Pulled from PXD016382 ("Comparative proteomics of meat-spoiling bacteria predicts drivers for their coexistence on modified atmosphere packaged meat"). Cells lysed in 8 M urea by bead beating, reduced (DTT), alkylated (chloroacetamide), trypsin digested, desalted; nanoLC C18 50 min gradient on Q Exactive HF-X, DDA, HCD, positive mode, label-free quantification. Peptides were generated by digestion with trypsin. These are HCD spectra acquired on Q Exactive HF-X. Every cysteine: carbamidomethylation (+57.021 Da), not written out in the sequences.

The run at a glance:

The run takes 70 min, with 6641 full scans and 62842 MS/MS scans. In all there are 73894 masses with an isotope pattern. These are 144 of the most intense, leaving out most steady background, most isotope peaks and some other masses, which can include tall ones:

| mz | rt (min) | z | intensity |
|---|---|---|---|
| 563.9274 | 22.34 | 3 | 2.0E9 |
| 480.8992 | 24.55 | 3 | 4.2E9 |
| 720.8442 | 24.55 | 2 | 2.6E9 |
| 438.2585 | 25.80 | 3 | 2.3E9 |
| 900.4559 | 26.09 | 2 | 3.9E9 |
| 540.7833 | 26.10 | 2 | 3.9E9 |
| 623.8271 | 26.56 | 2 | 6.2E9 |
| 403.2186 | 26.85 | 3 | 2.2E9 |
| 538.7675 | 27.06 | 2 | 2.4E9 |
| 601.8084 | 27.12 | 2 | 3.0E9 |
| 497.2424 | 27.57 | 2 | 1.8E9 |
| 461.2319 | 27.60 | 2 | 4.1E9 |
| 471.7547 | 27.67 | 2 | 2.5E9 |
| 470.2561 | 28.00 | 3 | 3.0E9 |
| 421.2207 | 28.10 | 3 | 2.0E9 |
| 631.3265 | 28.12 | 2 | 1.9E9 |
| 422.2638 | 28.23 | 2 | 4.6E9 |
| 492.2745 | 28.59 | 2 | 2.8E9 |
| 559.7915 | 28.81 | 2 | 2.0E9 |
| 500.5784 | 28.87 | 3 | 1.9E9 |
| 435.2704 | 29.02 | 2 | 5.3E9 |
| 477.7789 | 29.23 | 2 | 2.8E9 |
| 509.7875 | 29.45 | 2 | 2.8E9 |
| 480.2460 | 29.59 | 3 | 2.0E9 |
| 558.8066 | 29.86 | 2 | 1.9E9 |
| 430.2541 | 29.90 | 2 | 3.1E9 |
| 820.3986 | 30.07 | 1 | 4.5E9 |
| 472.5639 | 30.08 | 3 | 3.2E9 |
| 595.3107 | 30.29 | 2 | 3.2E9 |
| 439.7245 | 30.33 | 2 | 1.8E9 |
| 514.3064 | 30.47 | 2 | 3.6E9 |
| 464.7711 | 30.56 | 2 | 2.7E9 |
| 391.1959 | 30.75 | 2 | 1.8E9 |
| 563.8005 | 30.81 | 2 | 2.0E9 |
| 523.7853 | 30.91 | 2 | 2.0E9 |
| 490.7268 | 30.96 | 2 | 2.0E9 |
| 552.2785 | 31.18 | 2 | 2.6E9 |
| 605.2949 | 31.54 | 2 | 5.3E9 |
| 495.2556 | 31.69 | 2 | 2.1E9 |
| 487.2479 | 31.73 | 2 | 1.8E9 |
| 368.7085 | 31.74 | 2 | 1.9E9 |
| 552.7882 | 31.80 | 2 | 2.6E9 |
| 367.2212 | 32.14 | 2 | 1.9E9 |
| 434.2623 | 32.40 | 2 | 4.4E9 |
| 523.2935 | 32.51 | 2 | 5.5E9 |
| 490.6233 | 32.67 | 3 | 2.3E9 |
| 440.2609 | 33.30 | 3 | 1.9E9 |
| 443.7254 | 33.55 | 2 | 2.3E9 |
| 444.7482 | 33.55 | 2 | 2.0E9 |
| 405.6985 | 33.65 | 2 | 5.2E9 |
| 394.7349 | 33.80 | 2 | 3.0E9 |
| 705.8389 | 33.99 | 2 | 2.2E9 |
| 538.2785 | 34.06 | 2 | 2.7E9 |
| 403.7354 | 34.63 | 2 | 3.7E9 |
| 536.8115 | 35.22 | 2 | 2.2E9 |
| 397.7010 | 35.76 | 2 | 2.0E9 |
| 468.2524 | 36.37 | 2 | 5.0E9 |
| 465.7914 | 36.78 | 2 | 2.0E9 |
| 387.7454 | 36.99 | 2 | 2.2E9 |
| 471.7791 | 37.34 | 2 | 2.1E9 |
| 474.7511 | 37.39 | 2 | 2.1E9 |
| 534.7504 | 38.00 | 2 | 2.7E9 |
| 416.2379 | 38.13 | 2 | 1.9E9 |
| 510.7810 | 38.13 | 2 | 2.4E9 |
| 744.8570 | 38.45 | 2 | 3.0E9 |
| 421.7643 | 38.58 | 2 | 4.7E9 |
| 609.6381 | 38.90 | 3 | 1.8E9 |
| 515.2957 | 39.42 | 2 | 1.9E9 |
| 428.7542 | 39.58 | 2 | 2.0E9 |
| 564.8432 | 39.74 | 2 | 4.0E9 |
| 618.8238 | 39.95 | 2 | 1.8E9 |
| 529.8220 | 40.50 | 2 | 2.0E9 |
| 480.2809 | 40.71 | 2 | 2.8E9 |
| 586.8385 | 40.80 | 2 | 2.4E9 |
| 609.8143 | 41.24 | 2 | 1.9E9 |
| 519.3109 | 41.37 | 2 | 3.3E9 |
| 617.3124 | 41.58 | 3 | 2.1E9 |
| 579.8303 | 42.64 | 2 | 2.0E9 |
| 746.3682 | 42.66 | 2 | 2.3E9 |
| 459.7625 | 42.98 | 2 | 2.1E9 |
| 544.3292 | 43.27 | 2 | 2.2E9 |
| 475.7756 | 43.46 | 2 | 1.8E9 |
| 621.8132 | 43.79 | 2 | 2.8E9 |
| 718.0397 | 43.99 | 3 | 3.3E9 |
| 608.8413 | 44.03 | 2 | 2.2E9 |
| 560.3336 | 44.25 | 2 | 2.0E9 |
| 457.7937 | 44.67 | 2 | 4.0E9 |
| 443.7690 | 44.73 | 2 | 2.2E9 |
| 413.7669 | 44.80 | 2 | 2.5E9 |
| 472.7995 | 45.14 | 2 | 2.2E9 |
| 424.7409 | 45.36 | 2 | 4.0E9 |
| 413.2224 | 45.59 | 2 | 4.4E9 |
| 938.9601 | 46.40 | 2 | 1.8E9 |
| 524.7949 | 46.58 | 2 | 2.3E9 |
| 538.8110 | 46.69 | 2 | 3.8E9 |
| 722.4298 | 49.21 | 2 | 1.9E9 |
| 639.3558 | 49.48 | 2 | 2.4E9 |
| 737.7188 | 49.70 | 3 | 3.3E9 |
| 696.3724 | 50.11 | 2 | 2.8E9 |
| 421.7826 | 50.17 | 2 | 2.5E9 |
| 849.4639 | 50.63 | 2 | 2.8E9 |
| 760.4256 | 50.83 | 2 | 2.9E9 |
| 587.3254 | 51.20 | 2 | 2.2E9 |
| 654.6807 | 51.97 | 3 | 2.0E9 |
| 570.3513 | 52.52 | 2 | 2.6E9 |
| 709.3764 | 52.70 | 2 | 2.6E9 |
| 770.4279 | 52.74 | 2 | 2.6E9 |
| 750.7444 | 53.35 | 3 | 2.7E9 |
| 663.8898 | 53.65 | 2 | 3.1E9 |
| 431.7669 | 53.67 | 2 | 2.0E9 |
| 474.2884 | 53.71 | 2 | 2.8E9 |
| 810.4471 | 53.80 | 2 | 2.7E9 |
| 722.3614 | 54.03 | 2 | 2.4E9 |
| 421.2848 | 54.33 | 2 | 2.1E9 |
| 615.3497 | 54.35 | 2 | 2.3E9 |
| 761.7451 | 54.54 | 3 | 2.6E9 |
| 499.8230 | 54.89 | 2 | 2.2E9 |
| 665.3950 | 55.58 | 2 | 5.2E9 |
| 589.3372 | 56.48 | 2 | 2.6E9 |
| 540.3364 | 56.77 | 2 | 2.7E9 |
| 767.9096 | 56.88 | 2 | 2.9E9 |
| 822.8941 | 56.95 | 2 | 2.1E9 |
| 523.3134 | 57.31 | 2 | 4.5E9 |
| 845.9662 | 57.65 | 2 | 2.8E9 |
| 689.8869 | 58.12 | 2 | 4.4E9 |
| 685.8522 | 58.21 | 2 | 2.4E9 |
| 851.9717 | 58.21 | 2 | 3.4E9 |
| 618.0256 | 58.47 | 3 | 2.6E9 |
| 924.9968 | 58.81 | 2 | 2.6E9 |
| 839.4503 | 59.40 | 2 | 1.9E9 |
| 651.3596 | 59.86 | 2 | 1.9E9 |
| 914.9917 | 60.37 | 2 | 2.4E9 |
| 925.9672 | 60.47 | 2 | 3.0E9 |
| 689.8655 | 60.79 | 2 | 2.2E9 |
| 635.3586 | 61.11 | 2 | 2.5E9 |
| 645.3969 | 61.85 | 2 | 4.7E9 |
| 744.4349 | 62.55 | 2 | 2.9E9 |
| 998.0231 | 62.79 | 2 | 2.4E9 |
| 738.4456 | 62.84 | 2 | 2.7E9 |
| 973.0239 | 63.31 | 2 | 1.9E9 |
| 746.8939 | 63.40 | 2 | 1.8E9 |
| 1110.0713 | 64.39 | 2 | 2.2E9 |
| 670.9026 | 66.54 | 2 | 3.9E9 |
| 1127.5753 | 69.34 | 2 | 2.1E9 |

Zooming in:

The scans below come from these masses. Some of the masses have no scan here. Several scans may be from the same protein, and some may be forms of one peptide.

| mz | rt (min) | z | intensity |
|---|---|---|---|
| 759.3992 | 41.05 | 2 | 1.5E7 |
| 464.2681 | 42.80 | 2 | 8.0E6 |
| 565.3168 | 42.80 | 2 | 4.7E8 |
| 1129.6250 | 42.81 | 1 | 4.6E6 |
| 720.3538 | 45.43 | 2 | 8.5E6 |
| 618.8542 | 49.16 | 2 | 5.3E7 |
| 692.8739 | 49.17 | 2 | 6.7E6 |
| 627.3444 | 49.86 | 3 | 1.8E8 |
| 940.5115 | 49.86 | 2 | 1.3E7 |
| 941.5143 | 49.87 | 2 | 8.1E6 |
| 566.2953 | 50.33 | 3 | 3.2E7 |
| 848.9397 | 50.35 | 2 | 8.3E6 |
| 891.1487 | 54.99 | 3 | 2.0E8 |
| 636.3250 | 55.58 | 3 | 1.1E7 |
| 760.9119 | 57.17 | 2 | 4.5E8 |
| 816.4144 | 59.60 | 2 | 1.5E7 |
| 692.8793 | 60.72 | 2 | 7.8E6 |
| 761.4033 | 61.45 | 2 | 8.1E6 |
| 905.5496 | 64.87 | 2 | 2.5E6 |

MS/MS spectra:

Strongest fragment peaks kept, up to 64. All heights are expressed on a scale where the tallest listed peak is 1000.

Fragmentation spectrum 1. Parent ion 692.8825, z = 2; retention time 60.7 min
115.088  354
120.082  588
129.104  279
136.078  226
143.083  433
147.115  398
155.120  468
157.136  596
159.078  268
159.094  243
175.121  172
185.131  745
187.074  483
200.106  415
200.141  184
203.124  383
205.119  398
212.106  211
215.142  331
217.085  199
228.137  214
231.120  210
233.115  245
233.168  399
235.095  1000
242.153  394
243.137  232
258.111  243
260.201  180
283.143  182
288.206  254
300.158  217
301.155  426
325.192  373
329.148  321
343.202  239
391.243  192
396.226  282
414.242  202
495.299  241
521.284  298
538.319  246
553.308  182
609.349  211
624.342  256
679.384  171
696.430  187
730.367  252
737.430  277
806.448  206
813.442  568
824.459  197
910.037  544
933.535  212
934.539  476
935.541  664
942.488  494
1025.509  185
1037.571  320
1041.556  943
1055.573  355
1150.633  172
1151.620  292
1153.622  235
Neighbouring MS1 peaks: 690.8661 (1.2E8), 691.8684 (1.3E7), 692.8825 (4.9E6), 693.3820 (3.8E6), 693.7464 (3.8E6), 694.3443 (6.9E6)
Ions assigned: 235.10 -> y2; 1037.57 -> b10; 396.23 -> b4; 737.43 -> b7; 624.34 -> b6; 495.30 -> b5; 806.45 -> b8-H2O; 217.09 -> y2-H2O; 824.46 -> b8; 283.14 -> b3
Match: APNLVEISVNLTD
Reliability: very strong, 99%
Source protein: DUF1827 family protein (RAK27_07470, A0AAW9K475)
Another precursor seems to contribute: AAGELEGFAFMLK/2 at m/z 692.36, with 143.08 -> b2; 147.12 -> y1; 200.11 -> b3; 260.20 -> y2; 329.15 -> b4; 391.24 -> y3; 609.35 -> y5; 813.44 -> y7; 942.49 -> y8; 1055.57 -> y9

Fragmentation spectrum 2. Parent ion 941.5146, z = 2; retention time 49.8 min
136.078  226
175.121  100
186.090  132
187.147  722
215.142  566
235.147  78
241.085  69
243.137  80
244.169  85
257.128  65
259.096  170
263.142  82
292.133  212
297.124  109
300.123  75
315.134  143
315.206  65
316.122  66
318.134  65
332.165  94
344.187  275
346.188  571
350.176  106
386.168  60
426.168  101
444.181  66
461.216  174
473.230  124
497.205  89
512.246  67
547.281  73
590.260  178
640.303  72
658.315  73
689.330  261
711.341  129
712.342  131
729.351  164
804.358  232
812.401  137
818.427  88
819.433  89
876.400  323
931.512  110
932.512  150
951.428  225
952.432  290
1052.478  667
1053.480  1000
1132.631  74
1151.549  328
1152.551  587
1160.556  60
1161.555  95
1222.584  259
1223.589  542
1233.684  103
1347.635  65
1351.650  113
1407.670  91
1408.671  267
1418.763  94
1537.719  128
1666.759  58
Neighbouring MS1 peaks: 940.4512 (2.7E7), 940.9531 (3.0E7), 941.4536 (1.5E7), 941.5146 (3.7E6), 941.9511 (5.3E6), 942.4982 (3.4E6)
Ions assigned: 136.08 -> immonium Y; 932.51 -> y9 iso1; 931.51 -> y9; 350.18 -> b3; 332.17 -> b3-H2O; 819.43 -> y8 iso1; 818.43 -> y8; 263.14 -> b2; 235.15 -> a2
Match: VYSLGQTTVIFSGAATHK picked at isotope +2
Reliability: weak, 40%
Next best: another sequence or form (weak, 60%)
Source protein: DUF1827 family protein (RAK27_07470, A0AAW9K475), if the peptide is right

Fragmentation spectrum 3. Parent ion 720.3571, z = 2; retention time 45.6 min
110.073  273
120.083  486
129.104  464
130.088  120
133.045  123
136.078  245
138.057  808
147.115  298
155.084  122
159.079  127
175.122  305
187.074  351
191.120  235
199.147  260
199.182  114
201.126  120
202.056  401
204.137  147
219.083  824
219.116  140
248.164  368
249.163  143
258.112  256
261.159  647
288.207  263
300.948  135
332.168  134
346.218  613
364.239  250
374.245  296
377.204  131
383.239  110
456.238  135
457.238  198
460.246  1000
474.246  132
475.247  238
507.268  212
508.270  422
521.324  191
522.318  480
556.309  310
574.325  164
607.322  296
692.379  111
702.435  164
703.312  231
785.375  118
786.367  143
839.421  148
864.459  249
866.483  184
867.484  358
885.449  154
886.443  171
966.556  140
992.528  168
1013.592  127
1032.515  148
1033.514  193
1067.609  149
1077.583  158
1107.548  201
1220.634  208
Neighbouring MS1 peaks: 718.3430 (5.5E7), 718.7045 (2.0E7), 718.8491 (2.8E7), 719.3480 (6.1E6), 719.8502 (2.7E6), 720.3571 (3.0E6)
Ions assigned: 460.25 -> y4; 219.08 -> b2; 120.08 -> immonium F; 129.10 -> y1-H2O; 248.16 -> y2; 147.12 -> y1; 607.32 -> y5; 864.46 -> y8; 1220.63 -> y11; 1107.55 -> y10; 992.53 -> y9; 332.17 -> b3; 155.08 -> b2-CH4SO; 130.09 -> y1-NH3
Match: AM[Oxidation]IDQGSLFPDTK picked at isotope +1
Reliability: very strong, 99%
Source protein: DnaD domain-containing protein (RAK27_17670, A0AAW9JXY4)

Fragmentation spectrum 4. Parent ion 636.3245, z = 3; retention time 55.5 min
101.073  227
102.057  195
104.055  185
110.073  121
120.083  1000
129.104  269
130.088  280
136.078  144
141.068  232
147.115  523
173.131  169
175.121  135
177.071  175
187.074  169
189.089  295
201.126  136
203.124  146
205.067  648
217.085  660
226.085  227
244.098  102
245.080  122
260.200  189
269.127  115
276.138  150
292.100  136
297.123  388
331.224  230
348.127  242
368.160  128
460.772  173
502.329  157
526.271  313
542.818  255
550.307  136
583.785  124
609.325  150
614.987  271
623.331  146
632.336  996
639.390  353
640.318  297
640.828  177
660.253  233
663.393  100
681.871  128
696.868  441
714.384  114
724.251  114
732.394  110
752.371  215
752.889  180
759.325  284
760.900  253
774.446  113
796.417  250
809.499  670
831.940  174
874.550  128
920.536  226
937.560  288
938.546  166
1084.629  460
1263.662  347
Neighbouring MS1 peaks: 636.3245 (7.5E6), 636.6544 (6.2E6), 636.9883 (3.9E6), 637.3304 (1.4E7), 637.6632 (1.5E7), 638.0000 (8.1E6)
Ions assigned: 120.08 -> immonium F; 809.50 -> y7; 205.07 -> b2; 147.12 -> y1; 1084.63 -> y9; 639.39 -> y5; 937.56 -> y8; 759.33 -> b14-NH3(2+); 130.09 -> y1-NH3; 614.99 -> precursor-CH4SO(3+); 129.10 -> y1-H2O; 542.82 -> y9(2+); 660.25 -> b7-CH4SO; 141.07 -> b2-CH4SO; 101.07 -> immonium Q; 920.54 -> y8-NH3; 102.06 -> immonium E; 260.20 -> y2; 104.06 -> immonium M; 177.07 -> a2; 460.77 -> y8-NH3(2+); 502.33 -> y4; 292.10 -> b3; 110.07 -> immonium H; 714.38 -> y12(2+); 724.25 -> b7
Match: M[Oxidation]GSSTDQ[Deamidated]VFQGIHELIK
Reliability: moderate, 80%
Next best: M[Oxidation]GSSTDQVFQGIHELIK picked at isotope +1 (very weak, 15%)
Source protein: DnaD domain-containing protein (RAK27_17670, A0AAW9JXY4)

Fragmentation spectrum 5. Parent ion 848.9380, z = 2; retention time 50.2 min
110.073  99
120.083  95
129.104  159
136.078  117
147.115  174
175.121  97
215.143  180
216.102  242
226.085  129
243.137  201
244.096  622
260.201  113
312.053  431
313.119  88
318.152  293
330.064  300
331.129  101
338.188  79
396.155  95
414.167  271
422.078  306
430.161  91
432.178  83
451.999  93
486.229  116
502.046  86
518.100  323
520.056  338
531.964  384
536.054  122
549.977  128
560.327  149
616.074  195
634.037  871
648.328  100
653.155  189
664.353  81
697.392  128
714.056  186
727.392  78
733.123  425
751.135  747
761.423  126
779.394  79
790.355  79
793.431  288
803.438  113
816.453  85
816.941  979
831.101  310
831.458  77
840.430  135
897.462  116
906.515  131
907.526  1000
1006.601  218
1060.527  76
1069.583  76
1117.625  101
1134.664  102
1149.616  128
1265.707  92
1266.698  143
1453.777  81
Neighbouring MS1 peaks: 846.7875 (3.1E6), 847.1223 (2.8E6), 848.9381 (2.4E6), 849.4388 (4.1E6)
Ions assigned: 907.53 -> y7; 244.10 -> b2; 793.43 -> y6-NH3; 414.17 -> b4-H2O; 216.10 -> a2; 1006.60 -> y8; 147.12 -> y1; 129.10 -> y1-H2O; 560.33 -> y4; 840.43 -> precursor-NH3(2+); 226.09 -> b2-H2O; 697.39 -> y5; 761.42 -> internal PLHNWL; 260.20 -> y2; 1134.66 -> y9; 1117.63 -> y9-NH3; 331.13 -> b3; 110.07 -> immonium H; 1265.71 -> y10; 313.12 -> b3-H2O; 432.18 -> b4; 1453.78 -> y12; 790.36 -> b7; 727.39 -> y12(2+)
Match: NESTMQVPLHNWLK
Reliability: very strong, 99%
Source protein: DnaD domain-containing protein (RAK27_17670, A0AAW9JXY4)

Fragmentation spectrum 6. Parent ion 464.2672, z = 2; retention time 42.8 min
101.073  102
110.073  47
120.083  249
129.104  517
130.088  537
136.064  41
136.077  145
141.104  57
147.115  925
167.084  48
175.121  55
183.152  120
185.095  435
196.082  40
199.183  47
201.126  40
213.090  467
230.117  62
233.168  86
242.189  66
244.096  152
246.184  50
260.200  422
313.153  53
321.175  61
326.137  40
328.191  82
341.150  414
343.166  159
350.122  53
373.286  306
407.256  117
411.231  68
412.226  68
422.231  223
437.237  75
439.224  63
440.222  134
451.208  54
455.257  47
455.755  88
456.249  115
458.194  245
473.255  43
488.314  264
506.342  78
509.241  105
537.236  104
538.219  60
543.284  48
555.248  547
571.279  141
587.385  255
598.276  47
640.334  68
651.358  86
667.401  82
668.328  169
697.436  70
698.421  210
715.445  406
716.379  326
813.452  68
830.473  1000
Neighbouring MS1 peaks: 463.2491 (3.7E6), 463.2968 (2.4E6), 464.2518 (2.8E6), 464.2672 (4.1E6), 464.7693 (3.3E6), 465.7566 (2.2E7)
Ions assigned: 830.47 -> y7; 147.12 -> y1; 555.25 -> b5; 130.09 -> y1-NH3; 129.10 -> y1-H2O; 213.09 -> b2; 185.10 -> a2; 260.20 -> y2; 341.15 -> b3; 715.45 -> y6; 373.29 -> y3; 488.31 -> y4; 587.39 -> y5; 458.19 -> internal DQVD; 698.42 -> y6-NH3; 668.33 -> b6; 343.17 -> internal DQV; 244.10 -> internal DQ; 440.22 -> b4; 456.25 -> internal QVDI; 537.24 -> b5-H2O; 101.07 -> immonium Q; 455.76 -> precursor-NH3(2+); 328.19 -> internal VDI; 697.44 -> y6-H2O; 412.23 -> a4; 813.45 -> y7-NH3; 640.33 -> a6; 242.19 -> y2-H2O; 538.22 -> b5-NH3; 313.15 -> a3; 455.26 -> precursor-H2O(2+)
Match: PDQVDILK
Reliability: very strong, 99%
Source protein: DUF1827 family protein (RAK27_07470, A0AAW9K475)

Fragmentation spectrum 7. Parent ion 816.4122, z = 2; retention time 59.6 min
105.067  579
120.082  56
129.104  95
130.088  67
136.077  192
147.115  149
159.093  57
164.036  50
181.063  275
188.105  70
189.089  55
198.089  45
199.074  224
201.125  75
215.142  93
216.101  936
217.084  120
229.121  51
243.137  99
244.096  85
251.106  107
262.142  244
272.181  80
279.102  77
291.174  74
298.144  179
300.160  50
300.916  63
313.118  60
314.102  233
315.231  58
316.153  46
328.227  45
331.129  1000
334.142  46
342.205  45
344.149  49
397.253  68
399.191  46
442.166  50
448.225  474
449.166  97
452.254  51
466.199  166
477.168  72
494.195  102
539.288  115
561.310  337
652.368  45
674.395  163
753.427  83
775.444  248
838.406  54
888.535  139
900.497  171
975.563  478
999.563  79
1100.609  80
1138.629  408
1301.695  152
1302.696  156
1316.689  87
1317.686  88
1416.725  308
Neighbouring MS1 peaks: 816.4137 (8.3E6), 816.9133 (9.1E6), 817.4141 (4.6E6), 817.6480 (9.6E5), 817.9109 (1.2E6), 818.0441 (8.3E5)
Ions assigned: 331.13 -> b3; 216.10 -> b2; 975.56 -> y8; 448.23 -> y3; 1138.63 -> y9; 561.31 -> y4; 1416.73 -> y11; 775.44 -> y6; 262.14 -> y2; 314.10 -> b3-NH3; 199.07 -> b2-NH3; 136.08 -> immonium Y; 466.20 -> a4; 674.40 -> y5; 1302.70 -> y10 iso1; 1301.70 -> y10; 147.12 -> y1; 888.54 -> y7; 251.11 -> internal YS; 494.20 -> b4; 129.10 -> y1-H2O; 215.14 -> internal LT; 244.10 -> internal QD; 279.10 -> internal DY; 201.13 -> internal SL; 477.17 -> b4-NH3; 188.11 -> a2; 130.09 -> y1-NH3; 313.12 -> b3-H2O; 159.09 -> immonium W; 442.17 -> internal DYY; 198.09 -> b2-H2O; 328.23 -> internal LTL
Match: SQDYYSLTLLWDK
Reliability: very strong, 99%
Source protein: DnaD domain-containing protein (RAK27_17670, A0AAW9JXY4)

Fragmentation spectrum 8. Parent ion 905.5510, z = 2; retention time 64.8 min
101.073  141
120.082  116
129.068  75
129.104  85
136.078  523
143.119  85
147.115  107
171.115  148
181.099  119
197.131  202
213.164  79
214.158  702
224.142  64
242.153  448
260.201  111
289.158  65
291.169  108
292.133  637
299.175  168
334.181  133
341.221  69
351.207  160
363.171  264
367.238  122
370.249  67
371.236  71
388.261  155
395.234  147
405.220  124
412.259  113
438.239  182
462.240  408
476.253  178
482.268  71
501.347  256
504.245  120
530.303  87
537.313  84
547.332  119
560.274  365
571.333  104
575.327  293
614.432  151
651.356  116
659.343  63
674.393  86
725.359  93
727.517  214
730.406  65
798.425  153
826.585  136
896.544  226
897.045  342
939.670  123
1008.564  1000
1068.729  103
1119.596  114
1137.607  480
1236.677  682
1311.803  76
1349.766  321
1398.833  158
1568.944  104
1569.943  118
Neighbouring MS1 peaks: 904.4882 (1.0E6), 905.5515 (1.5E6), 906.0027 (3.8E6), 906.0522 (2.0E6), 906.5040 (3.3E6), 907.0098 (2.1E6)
Ions assigned: 214.16 -> a2; 242.15 -> b2; 897.05 -> precursor-H2O(2+) iso1; 501.35 -> y4; 896.54 -> precursor-H2O(2+); 727.52 -> y6; 299.18 -> b3; 1398.83 -> y12; 388.26 -> y3; 614.43 -> y5; 395.23 -> b4-NH3; 101.07 -> a1; 826.59 -> y7; 939.67 -> y8; 1569.94 -> y14 iso1; 412.26 -> b4; 260.20 -> y2; 147.12 -> y1; 1568.94 -> y14; 725.36 -> b7-NH3; 129.10 -> y1-H2O; 1311.80 -> y11; 482.27 -> b5-NH3; 371.24 -> y3-NH3; 370.25 -> y3-H2O; 224.14 -> b2-H2O
Match: QIGLSNEELVLIIQLK
Reliability: very strong, 99%
Source protein: DnaD domain-containing protein (RAK27_17670, A0AAW9JXY4)

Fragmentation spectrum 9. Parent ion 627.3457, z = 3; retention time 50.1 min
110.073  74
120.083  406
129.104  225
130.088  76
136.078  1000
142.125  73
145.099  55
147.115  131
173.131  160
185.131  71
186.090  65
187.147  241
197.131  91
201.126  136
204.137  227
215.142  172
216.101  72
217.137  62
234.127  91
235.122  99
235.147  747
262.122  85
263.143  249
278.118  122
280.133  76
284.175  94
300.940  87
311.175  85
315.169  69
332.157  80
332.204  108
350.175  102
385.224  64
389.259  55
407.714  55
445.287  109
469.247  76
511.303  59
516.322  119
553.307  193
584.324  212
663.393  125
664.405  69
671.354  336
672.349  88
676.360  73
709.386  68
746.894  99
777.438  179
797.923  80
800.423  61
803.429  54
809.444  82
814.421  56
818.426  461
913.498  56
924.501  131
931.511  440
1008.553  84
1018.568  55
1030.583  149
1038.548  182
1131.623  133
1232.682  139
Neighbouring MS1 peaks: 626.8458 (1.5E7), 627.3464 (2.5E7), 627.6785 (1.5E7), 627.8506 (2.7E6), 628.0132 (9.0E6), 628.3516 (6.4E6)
Ions assigned: 136.08 -> immonium Y; 235.15 -> a2; 818.43 -> y8; 931.51 -> y9; 120.08 -> immonium F; 671.35 -> y7; 263.14 -> b2; 129.10 -> y1-H2O; 584.32 -> y6; 173.13 -> internal SL-CO; 1030.58 -> y10; 1232.68 -> y12; 201.13 -> internal SL; 1131.62 -> y11; 147.12 -> y1; 350.18 -> b3; 284.18 -> y2; 809.44 -> y16(2+); 130.09 -> y1-NH3; 110.07 -> immonium H; 216.10 -> internal SGA; 709.39 -> y14(2+); 186.09 -> internal GQ; 385.22 -> y3; 800.42 -> y8-H2O; 913.50 -> y9-H2O
Match: VYSLGQTTVIFSGAATHK
Reliability: very strong, 99%
Source protein: DUF1827 family protein (RAK27_07470, A0AAW9K475)
Another precursor seems to contribute: LTNFNFALQGK/2 at m/z 626.85, with 204.14 -> y2; 215.14 -> b2; 516.32 -> y5; 663.39 -> y6; 777.44 -> y7; 924.50 -> y8; 1038.55 -> y9

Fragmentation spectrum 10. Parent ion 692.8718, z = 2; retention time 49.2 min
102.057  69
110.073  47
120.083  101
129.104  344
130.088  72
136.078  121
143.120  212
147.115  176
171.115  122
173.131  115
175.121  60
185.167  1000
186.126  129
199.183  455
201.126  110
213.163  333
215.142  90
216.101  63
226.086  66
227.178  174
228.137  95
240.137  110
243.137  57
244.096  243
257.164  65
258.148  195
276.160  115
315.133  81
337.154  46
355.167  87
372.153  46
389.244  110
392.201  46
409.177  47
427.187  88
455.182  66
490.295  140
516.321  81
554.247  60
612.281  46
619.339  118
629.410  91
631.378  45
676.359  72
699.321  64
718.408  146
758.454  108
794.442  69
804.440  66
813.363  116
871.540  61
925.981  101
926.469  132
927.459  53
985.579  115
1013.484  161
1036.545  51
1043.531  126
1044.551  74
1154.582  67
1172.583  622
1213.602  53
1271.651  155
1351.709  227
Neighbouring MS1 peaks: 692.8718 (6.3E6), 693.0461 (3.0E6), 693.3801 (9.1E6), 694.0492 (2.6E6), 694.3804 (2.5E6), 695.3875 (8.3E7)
Ions assigned: no assignments
Match: no confident match

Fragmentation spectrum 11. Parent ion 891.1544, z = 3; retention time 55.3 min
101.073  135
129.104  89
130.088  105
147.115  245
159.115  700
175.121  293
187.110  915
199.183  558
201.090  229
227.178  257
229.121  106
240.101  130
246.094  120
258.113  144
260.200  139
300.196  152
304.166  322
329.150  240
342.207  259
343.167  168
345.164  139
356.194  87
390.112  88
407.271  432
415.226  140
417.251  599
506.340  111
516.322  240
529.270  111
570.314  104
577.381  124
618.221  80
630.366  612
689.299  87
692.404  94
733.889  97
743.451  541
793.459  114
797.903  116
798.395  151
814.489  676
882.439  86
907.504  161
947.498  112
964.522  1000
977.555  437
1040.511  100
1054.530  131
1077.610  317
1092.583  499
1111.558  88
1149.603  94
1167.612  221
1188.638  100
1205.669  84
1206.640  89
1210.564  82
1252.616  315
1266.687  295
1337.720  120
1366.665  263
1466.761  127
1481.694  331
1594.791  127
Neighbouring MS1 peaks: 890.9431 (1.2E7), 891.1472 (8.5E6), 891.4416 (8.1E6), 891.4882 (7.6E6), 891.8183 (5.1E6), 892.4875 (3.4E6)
Ions assigned: 964.52 -> y9; 199.18 -> a2; 407.27 -> y3; 1077.61 -> y10; 1266.69 -> b12; 342.21 -> b3; 227.18 -> b2; 147.12 -> y1; 329.15 -> internal AEQ; 1167.61 -> b11; 907.50 -> y8; 300.20 -> internal SLV; 260.20 -> y2; 101.07 -> immonium Q; 1054.53 -> b10; 1466.76 -> b14; 577.38 -> y5; 1337.72 -> b13; 793.46 -> y7; 947.50 -> y9-NH3; 506.34 -> y4; 130.09 -> y1-NH3; 1188.64 -> y11-NH3; 733.89 -> b14(2+); 1149.60 -> b11-H2O; 692.40 -> y6; 129.10 -> y1-H2O; 1205.67 -> y11
Match: LIDVTNSHSSLVAEQLGNTDAVFIK
Reliability: strong, 90%
Source protein: DUF1827 family protein (RAK27_07470, A0AAW9K475)

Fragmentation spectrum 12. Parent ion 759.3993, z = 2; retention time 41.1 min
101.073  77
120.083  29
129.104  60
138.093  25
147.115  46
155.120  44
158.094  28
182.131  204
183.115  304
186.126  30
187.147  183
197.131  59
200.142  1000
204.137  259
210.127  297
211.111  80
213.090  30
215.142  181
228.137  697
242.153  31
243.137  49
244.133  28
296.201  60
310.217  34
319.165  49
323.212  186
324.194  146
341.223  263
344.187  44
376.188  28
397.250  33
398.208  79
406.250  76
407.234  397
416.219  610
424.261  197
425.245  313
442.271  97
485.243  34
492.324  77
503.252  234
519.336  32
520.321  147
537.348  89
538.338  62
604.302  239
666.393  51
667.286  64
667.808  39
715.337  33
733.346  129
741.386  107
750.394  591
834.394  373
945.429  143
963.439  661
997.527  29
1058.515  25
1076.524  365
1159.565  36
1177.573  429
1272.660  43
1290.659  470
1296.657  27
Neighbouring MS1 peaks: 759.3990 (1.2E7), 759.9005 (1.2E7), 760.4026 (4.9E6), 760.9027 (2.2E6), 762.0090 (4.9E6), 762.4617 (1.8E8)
Ions assigned: 200.14 -> a2; 228.14 -> b2; 963.44 -> y9; 416.22 -> y4; 750.39 -> precursor-H2O(2+); 1290.66 -> y12; 1177.57 -> y11; 834.39 -> y8; 1076.52 -> y10; 425.25 -> b4-NH3; 210.13 -> b2-H2O; 341.22 -> b3; 204.14 -> y2; 604.30 -> y6; 503.25 -> y5; 424.26 -> b4-H2O; 323.21 -> b3-H2O; 187.15 -> internal LT-CO; 215.14 -> internal LT; 324.19 -> b3-NH3; 945.43 -> y9-H2O; 733.35 -> y7; 442.27 -> b4; 537.35 -> b5-H2O; 211.11 -> b2-NH3; 398.21 -> y4-H2O; 101.07 -> a1; 129.10 -> y1-H2O; 197.13 -> internal LT-H2O; 666.39 -> b6-H2O; 243.14 -> internal IE; 319.17 -> y3; 147.12 -> y1; 344.19 -> internal TIE; 1272.66 -> y12-H2O; 1159.57 -> y11-H2O; 485.24 -> y5-H2O; 715.34 -> y7-H2O; 186.13 -> y2-H2O; 213.09 -> internal PD; 997.53 -> b9-H2O; 1296.66 -> b12-H2O; 1058.52 -> y10-H2O
Match: QVLTIETETSPDGK
Reliability: very strong, 99%
Source protein: DnaD domain-containing protein (RAK27_17670, A0AAW9JXY4)

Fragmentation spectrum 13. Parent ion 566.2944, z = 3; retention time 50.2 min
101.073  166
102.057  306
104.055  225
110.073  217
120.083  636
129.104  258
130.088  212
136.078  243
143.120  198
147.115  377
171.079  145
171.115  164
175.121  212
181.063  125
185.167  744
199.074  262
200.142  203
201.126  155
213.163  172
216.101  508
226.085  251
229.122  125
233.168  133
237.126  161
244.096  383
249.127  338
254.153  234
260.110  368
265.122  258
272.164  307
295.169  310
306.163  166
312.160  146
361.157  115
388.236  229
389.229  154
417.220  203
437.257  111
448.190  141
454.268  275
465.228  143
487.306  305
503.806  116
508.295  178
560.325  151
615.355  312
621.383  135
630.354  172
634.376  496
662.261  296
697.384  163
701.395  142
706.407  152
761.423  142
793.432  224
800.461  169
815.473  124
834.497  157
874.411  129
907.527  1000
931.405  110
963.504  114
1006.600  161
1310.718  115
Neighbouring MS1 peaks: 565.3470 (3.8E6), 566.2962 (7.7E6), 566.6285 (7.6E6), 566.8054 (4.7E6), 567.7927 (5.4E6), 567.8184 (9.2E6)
Same neutral mass as scan 5, in a different charge state and at about the same time. Shared peaks include that scan's b2, y1, y4, y5, y7 and y8.
Ions assigned: 907.53 -> y7; 216.10 -> a2; 244.10 -> b2; 147.12 -> y1; 102.06 -> immonium E; 454.27 -> y7(2+); 129.10 -> y1-H2O; 226.09 -> b2-H2O; 104.06 -> immonium M; 793.43 -> y6-NH3; 110.07 -> immonium H; 130.09 -> y1-NH3; 101.07 -> immonium Q; 697.38 -> y5; 1006.60 -> y8; 560.33 -> y4; 761.42 -> internal PLHNWL; 448.19 -> internal STMQ; 503.81 -> y8(2+); 361.16 -> internal TMQ
Match: NESTMQVPLHNWLK
Reliability: strong, 90%
Source protein: DnaD domain-containing protein (RAK27_17670, A0AAW9JXY4)
Another precursor seems to contribute: M[Oxidation]RDENLSSLFVVNR/3 at m/z 565.96, with 175.12 -> y1; 388.24 -> y3; 487.31 -> y4; 634.38 -> y5; 662.26 -> b5; 834.50 -> y7

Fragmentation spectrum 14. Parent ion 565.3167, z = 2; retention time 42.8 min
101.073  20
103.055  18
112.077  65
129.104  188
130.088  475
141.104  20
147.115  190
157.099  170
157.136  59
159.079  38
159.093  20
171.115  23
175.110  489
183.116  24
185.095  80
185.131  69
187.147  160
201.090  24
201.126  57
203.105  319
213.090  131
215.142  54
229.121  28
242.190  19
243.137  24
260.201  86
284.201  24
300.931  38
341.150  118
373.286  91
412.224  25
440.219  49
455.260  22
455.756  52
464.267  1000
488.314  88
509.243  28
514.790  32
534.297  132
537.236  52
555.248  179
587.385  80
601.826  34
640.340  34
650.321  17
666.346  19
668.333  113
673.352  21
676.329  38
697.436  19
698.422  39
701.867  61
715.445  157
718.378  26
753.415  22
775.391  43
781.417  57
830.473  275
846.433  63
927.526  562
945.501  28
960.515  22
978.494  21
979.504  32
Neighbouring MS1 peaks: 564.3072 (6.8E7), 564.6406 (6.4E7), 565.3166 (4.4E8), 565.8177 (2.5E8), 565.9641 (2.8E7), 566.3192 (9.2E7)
Relative to scan 6, the neutral mass is about 202.10 Da heavier. The two peak together, so the shorter may have broken off the longer in the ion source. The peaks in common include that scan's y1, y2, y3, y4, y5, y6 and y7.
Ions assigned: 464.27 -> y8(2+); 927.53 -> y8; 175.11 -> a2; 130.09 -> y1-NH3; 203.11 -> b2; 830.47 -> y7; 147.12 -> y1; 129.10 -> y1-H2O; 555.25 -> internal PDQVD; 715.45 -> y6; 213.09 -> internal PD; 341.15 -> internal PDQ; 668.33 -> internal PDQVDI; 373.29 -> y3; 488.31 -> y4; 260.20 -> y2; 185.10 -> b2-H2O; 587.39 -> y5; 201.13 -> internal DI-CO; 455.76 -> y8-NH3(2+); 440.22 -> internal PDQV; 698.42 -> y6-NH3; 514.79 -> y9(2+); 229.12 -> internal DI; 455.26 -> y8-H2O(2+); 101.07 -> immonium Q; 697.44 -> y6-H2O; 242.19 -> y2-H2O
Match: TTPDQVDILK
Reliability: very strong, 99%
Source protein: DUF1827 family protein (RAK27_07470, A0AAW9K475)
Another precursor seems to contribute: ALVAVEGDIDK/2 at m/z 565.32, with 185.13 -> b2; 284.20 -> b3; 676.33 -> y6; 775.39 -> y7; 846.43 -> y8; 945.50 -> y9

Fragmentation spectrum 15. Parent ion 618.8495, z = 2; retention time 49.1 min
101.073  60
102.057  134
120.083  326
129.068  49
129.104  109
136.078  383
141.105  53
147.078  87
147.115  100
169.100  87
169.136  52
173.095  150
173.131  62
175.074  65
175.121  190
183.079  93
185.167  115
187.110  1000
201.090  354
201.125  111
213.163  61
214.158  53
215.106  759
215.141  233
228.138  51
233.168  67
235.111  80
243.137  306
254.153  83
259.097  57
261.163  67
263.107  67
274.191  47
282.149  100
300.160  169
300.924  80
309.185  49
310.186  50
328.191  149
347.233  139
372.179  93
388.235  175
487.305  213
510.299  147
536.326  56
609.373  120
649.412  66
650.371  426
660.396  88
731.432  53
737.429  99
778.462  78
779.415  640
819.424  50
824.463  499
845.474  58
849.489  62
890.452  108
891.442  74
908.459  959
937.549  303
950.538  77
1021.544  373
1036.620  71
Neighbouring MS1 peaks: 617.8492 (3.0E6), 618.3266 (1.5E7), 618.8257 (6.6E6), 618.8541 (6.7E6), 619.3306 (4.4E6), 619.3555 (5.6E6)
Ions assigned: 824.46 -> y7; 136.08 -> immonium Y; 201.09 -> b2; 937.55 -> y8; 300.16 -> b3; 173.10 -> a2; 510.30 -> y4; 347.23 -> y3; 102.06 -> a1; 609.37 -> y5; 129.10 -> y1-H2O; 282.15 -> b3-H2O; 147.12 -> y1; 737.43 -> y6; 183.08 -> b2-H2O; 1036.62 -> y9; 101.07 -> immonium Q
Match: EAVLSQVYSLK
Reliability: strong, 90%
Source protein: DnaD domain-containing protein (RAK27_17670, A0AAW9JXY4)

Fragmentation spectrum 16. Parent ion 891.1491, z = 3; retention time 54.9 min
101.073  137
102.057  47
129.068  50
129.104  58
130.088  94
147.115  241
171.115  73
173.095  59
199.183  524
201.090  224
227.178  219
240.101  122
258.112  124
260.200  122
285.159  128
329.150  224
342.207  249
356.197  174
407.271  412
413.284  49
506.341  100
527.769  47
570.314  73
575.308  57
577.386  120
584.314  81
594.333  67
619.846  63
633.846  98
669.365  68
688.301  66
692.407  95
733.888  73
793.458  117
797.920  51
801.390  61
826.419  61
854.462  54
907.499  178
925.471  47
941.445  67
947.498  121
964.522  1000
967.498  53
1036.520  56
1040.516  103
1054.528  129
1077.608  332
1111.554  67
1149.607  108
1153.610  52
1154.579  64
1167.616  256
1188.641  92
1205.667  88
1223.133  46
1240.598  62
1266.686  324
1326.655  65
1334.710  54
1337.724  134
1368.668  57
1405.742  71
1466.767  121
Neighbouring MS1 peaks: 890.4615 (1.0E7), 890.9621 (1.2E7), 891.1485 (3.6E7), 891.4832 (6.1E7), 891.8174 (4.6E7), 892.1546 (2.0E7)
The same precursor as scan 11 and at about the same time. The peaks in common include that scan's y3, y4, y6, y7, y8, y9, y10 and y11.
Ions assigned: 964.52 -> y9; 199.18 -> a2; 407.27 -> y3; 1077.61 -> y10; 1266.69 -> b12; 1167.62 -> b11; 342.21 -> b3; 147.12 -> y1; 329.15 -> internal AEQ; 201.09 -> internal AE; 227.18 -> b2; 907.50 -> y8; 101.07 -> immonium Q; 1337.72 -> b13; 1054.53 -> b10; 285.16 -> internal LGN; 258.11 -> internal EQ; 240.10 -> internal EQ-H2O; 260.20 -> y2; 947.50 -> y9-NH3; 1466.77 -> b14; 793.46 -> y7; 1149.61 -> b11-H2O; 506.34 -> y4; 633.85 -> b12(2+); 692.41 -> y6; 130.09 -> y1-NH3; 1188.64 -> y11-NH3; 1205.67 -> y11; 584.31 -> b11(2+); 733.89 -> b14(2+); 171.12 -> internal VA; 1405.74 -> y13; 669.37 -> b13(2+); 594.33 -> y11-H2O(2+); 173.10 -> internal AE-CO; 129.10 -> y1-H2O; 575.31 -> b11-H2O(2+); 1036.52 -> b10-H2O; 1334.71 -> y12; 854.46 -> b16(2+); 967.50 -> b9; 797.92 -> b15(2+); 102.06 -> immonium E; 527.77 -> b10(2+); 1223.13 -> y23(2+)
Match: LIDVTNSHSSLVAEQLGNTDAVFIK
Reliability: very strong, 99%
Source protein: DUF1827 family protein (RAK27_07470, A0AAW9K475)

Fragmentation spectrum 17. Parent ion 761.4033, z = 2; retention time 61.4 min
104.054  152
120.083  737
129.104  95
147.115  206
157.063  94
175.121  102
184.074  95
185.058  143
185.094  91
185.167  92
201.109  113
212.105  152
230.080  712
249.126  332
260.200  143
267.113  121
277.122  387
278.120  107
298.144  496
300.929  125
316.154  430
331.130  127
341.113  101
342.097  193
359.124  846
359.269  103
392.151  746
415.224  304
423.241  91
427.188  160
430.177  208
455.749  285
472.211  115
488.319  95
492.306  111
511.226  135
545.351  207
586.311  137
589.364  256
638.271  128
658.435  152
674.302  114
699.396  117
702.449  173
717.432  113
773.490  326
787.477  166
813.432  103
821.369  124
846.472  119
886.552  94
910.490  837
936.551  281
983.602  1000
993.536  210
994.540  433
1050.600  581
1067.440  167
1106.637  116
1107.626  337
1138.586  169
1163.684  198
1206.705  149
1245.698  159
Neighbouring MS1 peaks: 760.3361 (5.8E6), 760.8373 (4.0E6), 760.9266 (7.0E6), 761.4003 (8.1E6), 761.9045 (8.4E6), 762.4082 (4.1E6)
Ions assigned: 359.12 -> b3; 230.08 -> b2; 1050.60 -> y9; 773.49 -> y7; 415.22 -> internal AITE; 936.55 -> y8; 589.36 -> y5; 147.12 -> y1; 1163.68 -> y10; 342.10 -> b3-NH3; 702.45 -> y6; 260.20 -> y2; 331.13 -> a3; 472.21 -> b4; 359.27 -> y3; 341.11 -> b3-H2O; 129.10 -> y1-H2O; 488.32 -> y4
Match: NN[Deamidated]EINYAITEVLK
Reliability: weak, 60%
Next best: N[Deamidated]NEINYAITEVLK (very weak, 35%)
Source protein: DUF1827 family protein (RAK27_07470, A0AAW9K475)

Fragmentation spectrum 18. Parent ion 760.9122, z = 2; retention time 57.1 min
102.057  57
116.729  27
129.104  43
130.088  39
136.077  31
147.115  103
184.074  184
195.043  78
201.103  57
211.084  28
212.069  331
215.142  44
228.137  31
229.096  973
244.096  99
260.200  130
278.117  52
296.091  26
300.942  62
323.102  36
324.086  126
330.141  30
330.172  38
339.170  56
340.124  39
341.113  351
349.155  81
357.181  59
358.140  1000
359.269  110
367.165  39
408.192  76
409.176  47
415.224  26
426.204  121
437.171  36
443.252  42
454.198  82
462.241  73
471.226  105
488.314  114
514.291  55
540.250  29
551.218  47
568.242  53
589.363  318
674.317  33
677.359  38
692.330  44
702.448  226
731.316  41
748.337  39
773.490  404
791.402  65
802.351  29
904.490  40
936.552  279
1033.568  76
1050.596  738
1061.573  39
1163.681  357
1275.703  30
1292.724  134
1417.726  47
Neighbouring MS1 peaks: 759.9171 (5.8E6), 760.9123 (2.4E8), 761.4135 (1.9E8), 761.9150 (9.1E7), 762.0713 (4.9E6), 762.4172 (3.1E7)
Ions assigned: 358.14 -> b3; 229.10 -> b2; 1050.60 -> y9; 773.49 -> y7; 1163.68 -> y10; 341.11 -> b3-NH3; 212.07 -> b2-NH3; 589.36 -> y5; 936.55 -> y8; 702.45 -> y6; 1292.72 -> y11; 260.20 -> y2; 488.31 -> y4; 359.27 -> y3; 471.23 -> b4; 147.12 -> y1; 244.10 -> internal NE; 454.20 -> b4-NH3; 349.16 -> internal NYA; 1033.57 -> y9-NH3; 462.24 -> internal INYA; 357.18 -> internal NEI; 102.06 -> immonium E; 201.10 -> a2; 339.17 -> internal NEI-H2O; 568.24 -> b5-NH3; 278.12 -> internal NY; 215.14 -> internal IT; 129.10 -> y1-H2O; 731.32 -> b6-NH3; 748.34 -> b6; 130.09 -> y1-NH3; 330.17 -> internal TEV; 228.14 -> internal IN; 136.08 -> immonium Y; 1275.70 -> y11-NH3; 330.14 -> a3; 802.35 -> b7-NH3; 211.08 -> b2-H2O; 415.22 -> internal AITE
Match: NNEINYAITEVLK
Reliability: very strong, 99%
Source protein: DUF1827 family protein (RAK27_07470, A0AAW9K475)

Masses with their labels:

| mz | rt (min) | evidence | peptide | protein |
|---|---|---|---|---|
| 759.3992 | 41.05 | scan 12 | QVLTIETETSPDGK | DnaD domain-containing protein (A0AAW9JXY4) |
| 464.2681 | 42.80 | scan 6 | PDQVDILK | DUF1827 family protein (A0AAW9K475) |
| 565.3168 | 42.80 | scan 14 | TTPDQVDILK | DUF1827 family protein (A0AAW9K475) |
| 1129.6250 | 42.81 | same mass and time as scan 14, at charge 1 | TTPDQVDILK | DUF1827 family protein (A0AAW9K475) |
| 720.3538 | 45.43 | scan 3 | AM[Oxidation]IDQGSLFPDTK picked at isotope +1 | DnaD domain-containing protein (A0AAW9JXY4) |
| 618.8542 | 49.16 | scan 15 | EAVLSQVYSLK | DnaD domain-containing protein (A0AAW9JXY4) |
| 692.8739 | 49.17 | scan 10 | unlabelled | - |
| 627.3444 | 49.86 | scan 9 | VYSLGQTTVIFSGAATHK | DUF1827 family protein (A0AAW9K475) |
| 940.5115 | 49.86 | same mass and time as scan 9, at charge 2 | VYSLGQTTVIFSGAATHK | DUF1827 family protein (A0AAW9K475) |
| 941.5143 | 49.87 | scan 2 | VYSLGQTTVIFSGAATHK picked at isotope +2 (only a guess) | DUF1827 family protein (A0AAW9K475), if the peptide is right |
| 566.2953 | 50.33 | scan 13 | NESTMQVPLHNWLK | DnaD domain-containing protein (A0AAW9JXY4) |
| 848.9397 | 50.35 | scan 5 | NESTMQVPLHNWLK | DnaD domain-containing protein (A0AAW9JXY4) |
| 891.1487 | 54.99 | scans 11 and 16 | LIDVTNSHSSLVAEQLGNTDAVFIK | DUF1827 family protein (A0AAW9K475) |
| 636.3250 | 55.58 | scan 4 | M[Oxidation]GSSTDQ[Deamidated]VFQGIHELIK (uncertain) | DnaD domain-containing protein (A0AAW9JXY4) |
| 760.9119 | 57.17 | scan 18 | NNEINYAITEVLK | DUF1827 family protein (A0AAW9K475) |
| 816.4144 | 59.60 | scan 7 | SQDYYSLTLLWDK | DnaD domain-containing protein (A0AAW9JXY4) |
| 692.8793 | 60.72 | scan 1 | APNLVEISVNLTD | DUF1827 family protein (A0AAW9K475) |
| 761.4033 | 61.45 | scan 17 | NN[Deamidated]EINYAITEVLK (site uncertain) | DUF1827 family protein (A0AAW9K475) |
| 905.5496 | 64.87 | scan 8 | QIGLSNEELVLIIQLK | DnaD domain-containing protein (A0AAW9JXY4) |

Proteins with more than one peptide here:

- Scans 1, 6, 9, 11, 14, 16, 17 and 18: 6 peptides of DUF1827 family protein (RAK27_07470, A0AAW9K475). These scans cover residues 3-45 and 58-93 of its 93 residues. Scan 2 may belong here too.
- Scans 3, 4, 5, 7, 8, 12, 13 and 15: 7 peptides of DnaD domain-containing protein (RAK27_17670, A0AAW9JXY4). These scans cover residues 27-55, 61-77, 79-105, 169-179 and 222-235 of its 237 residues.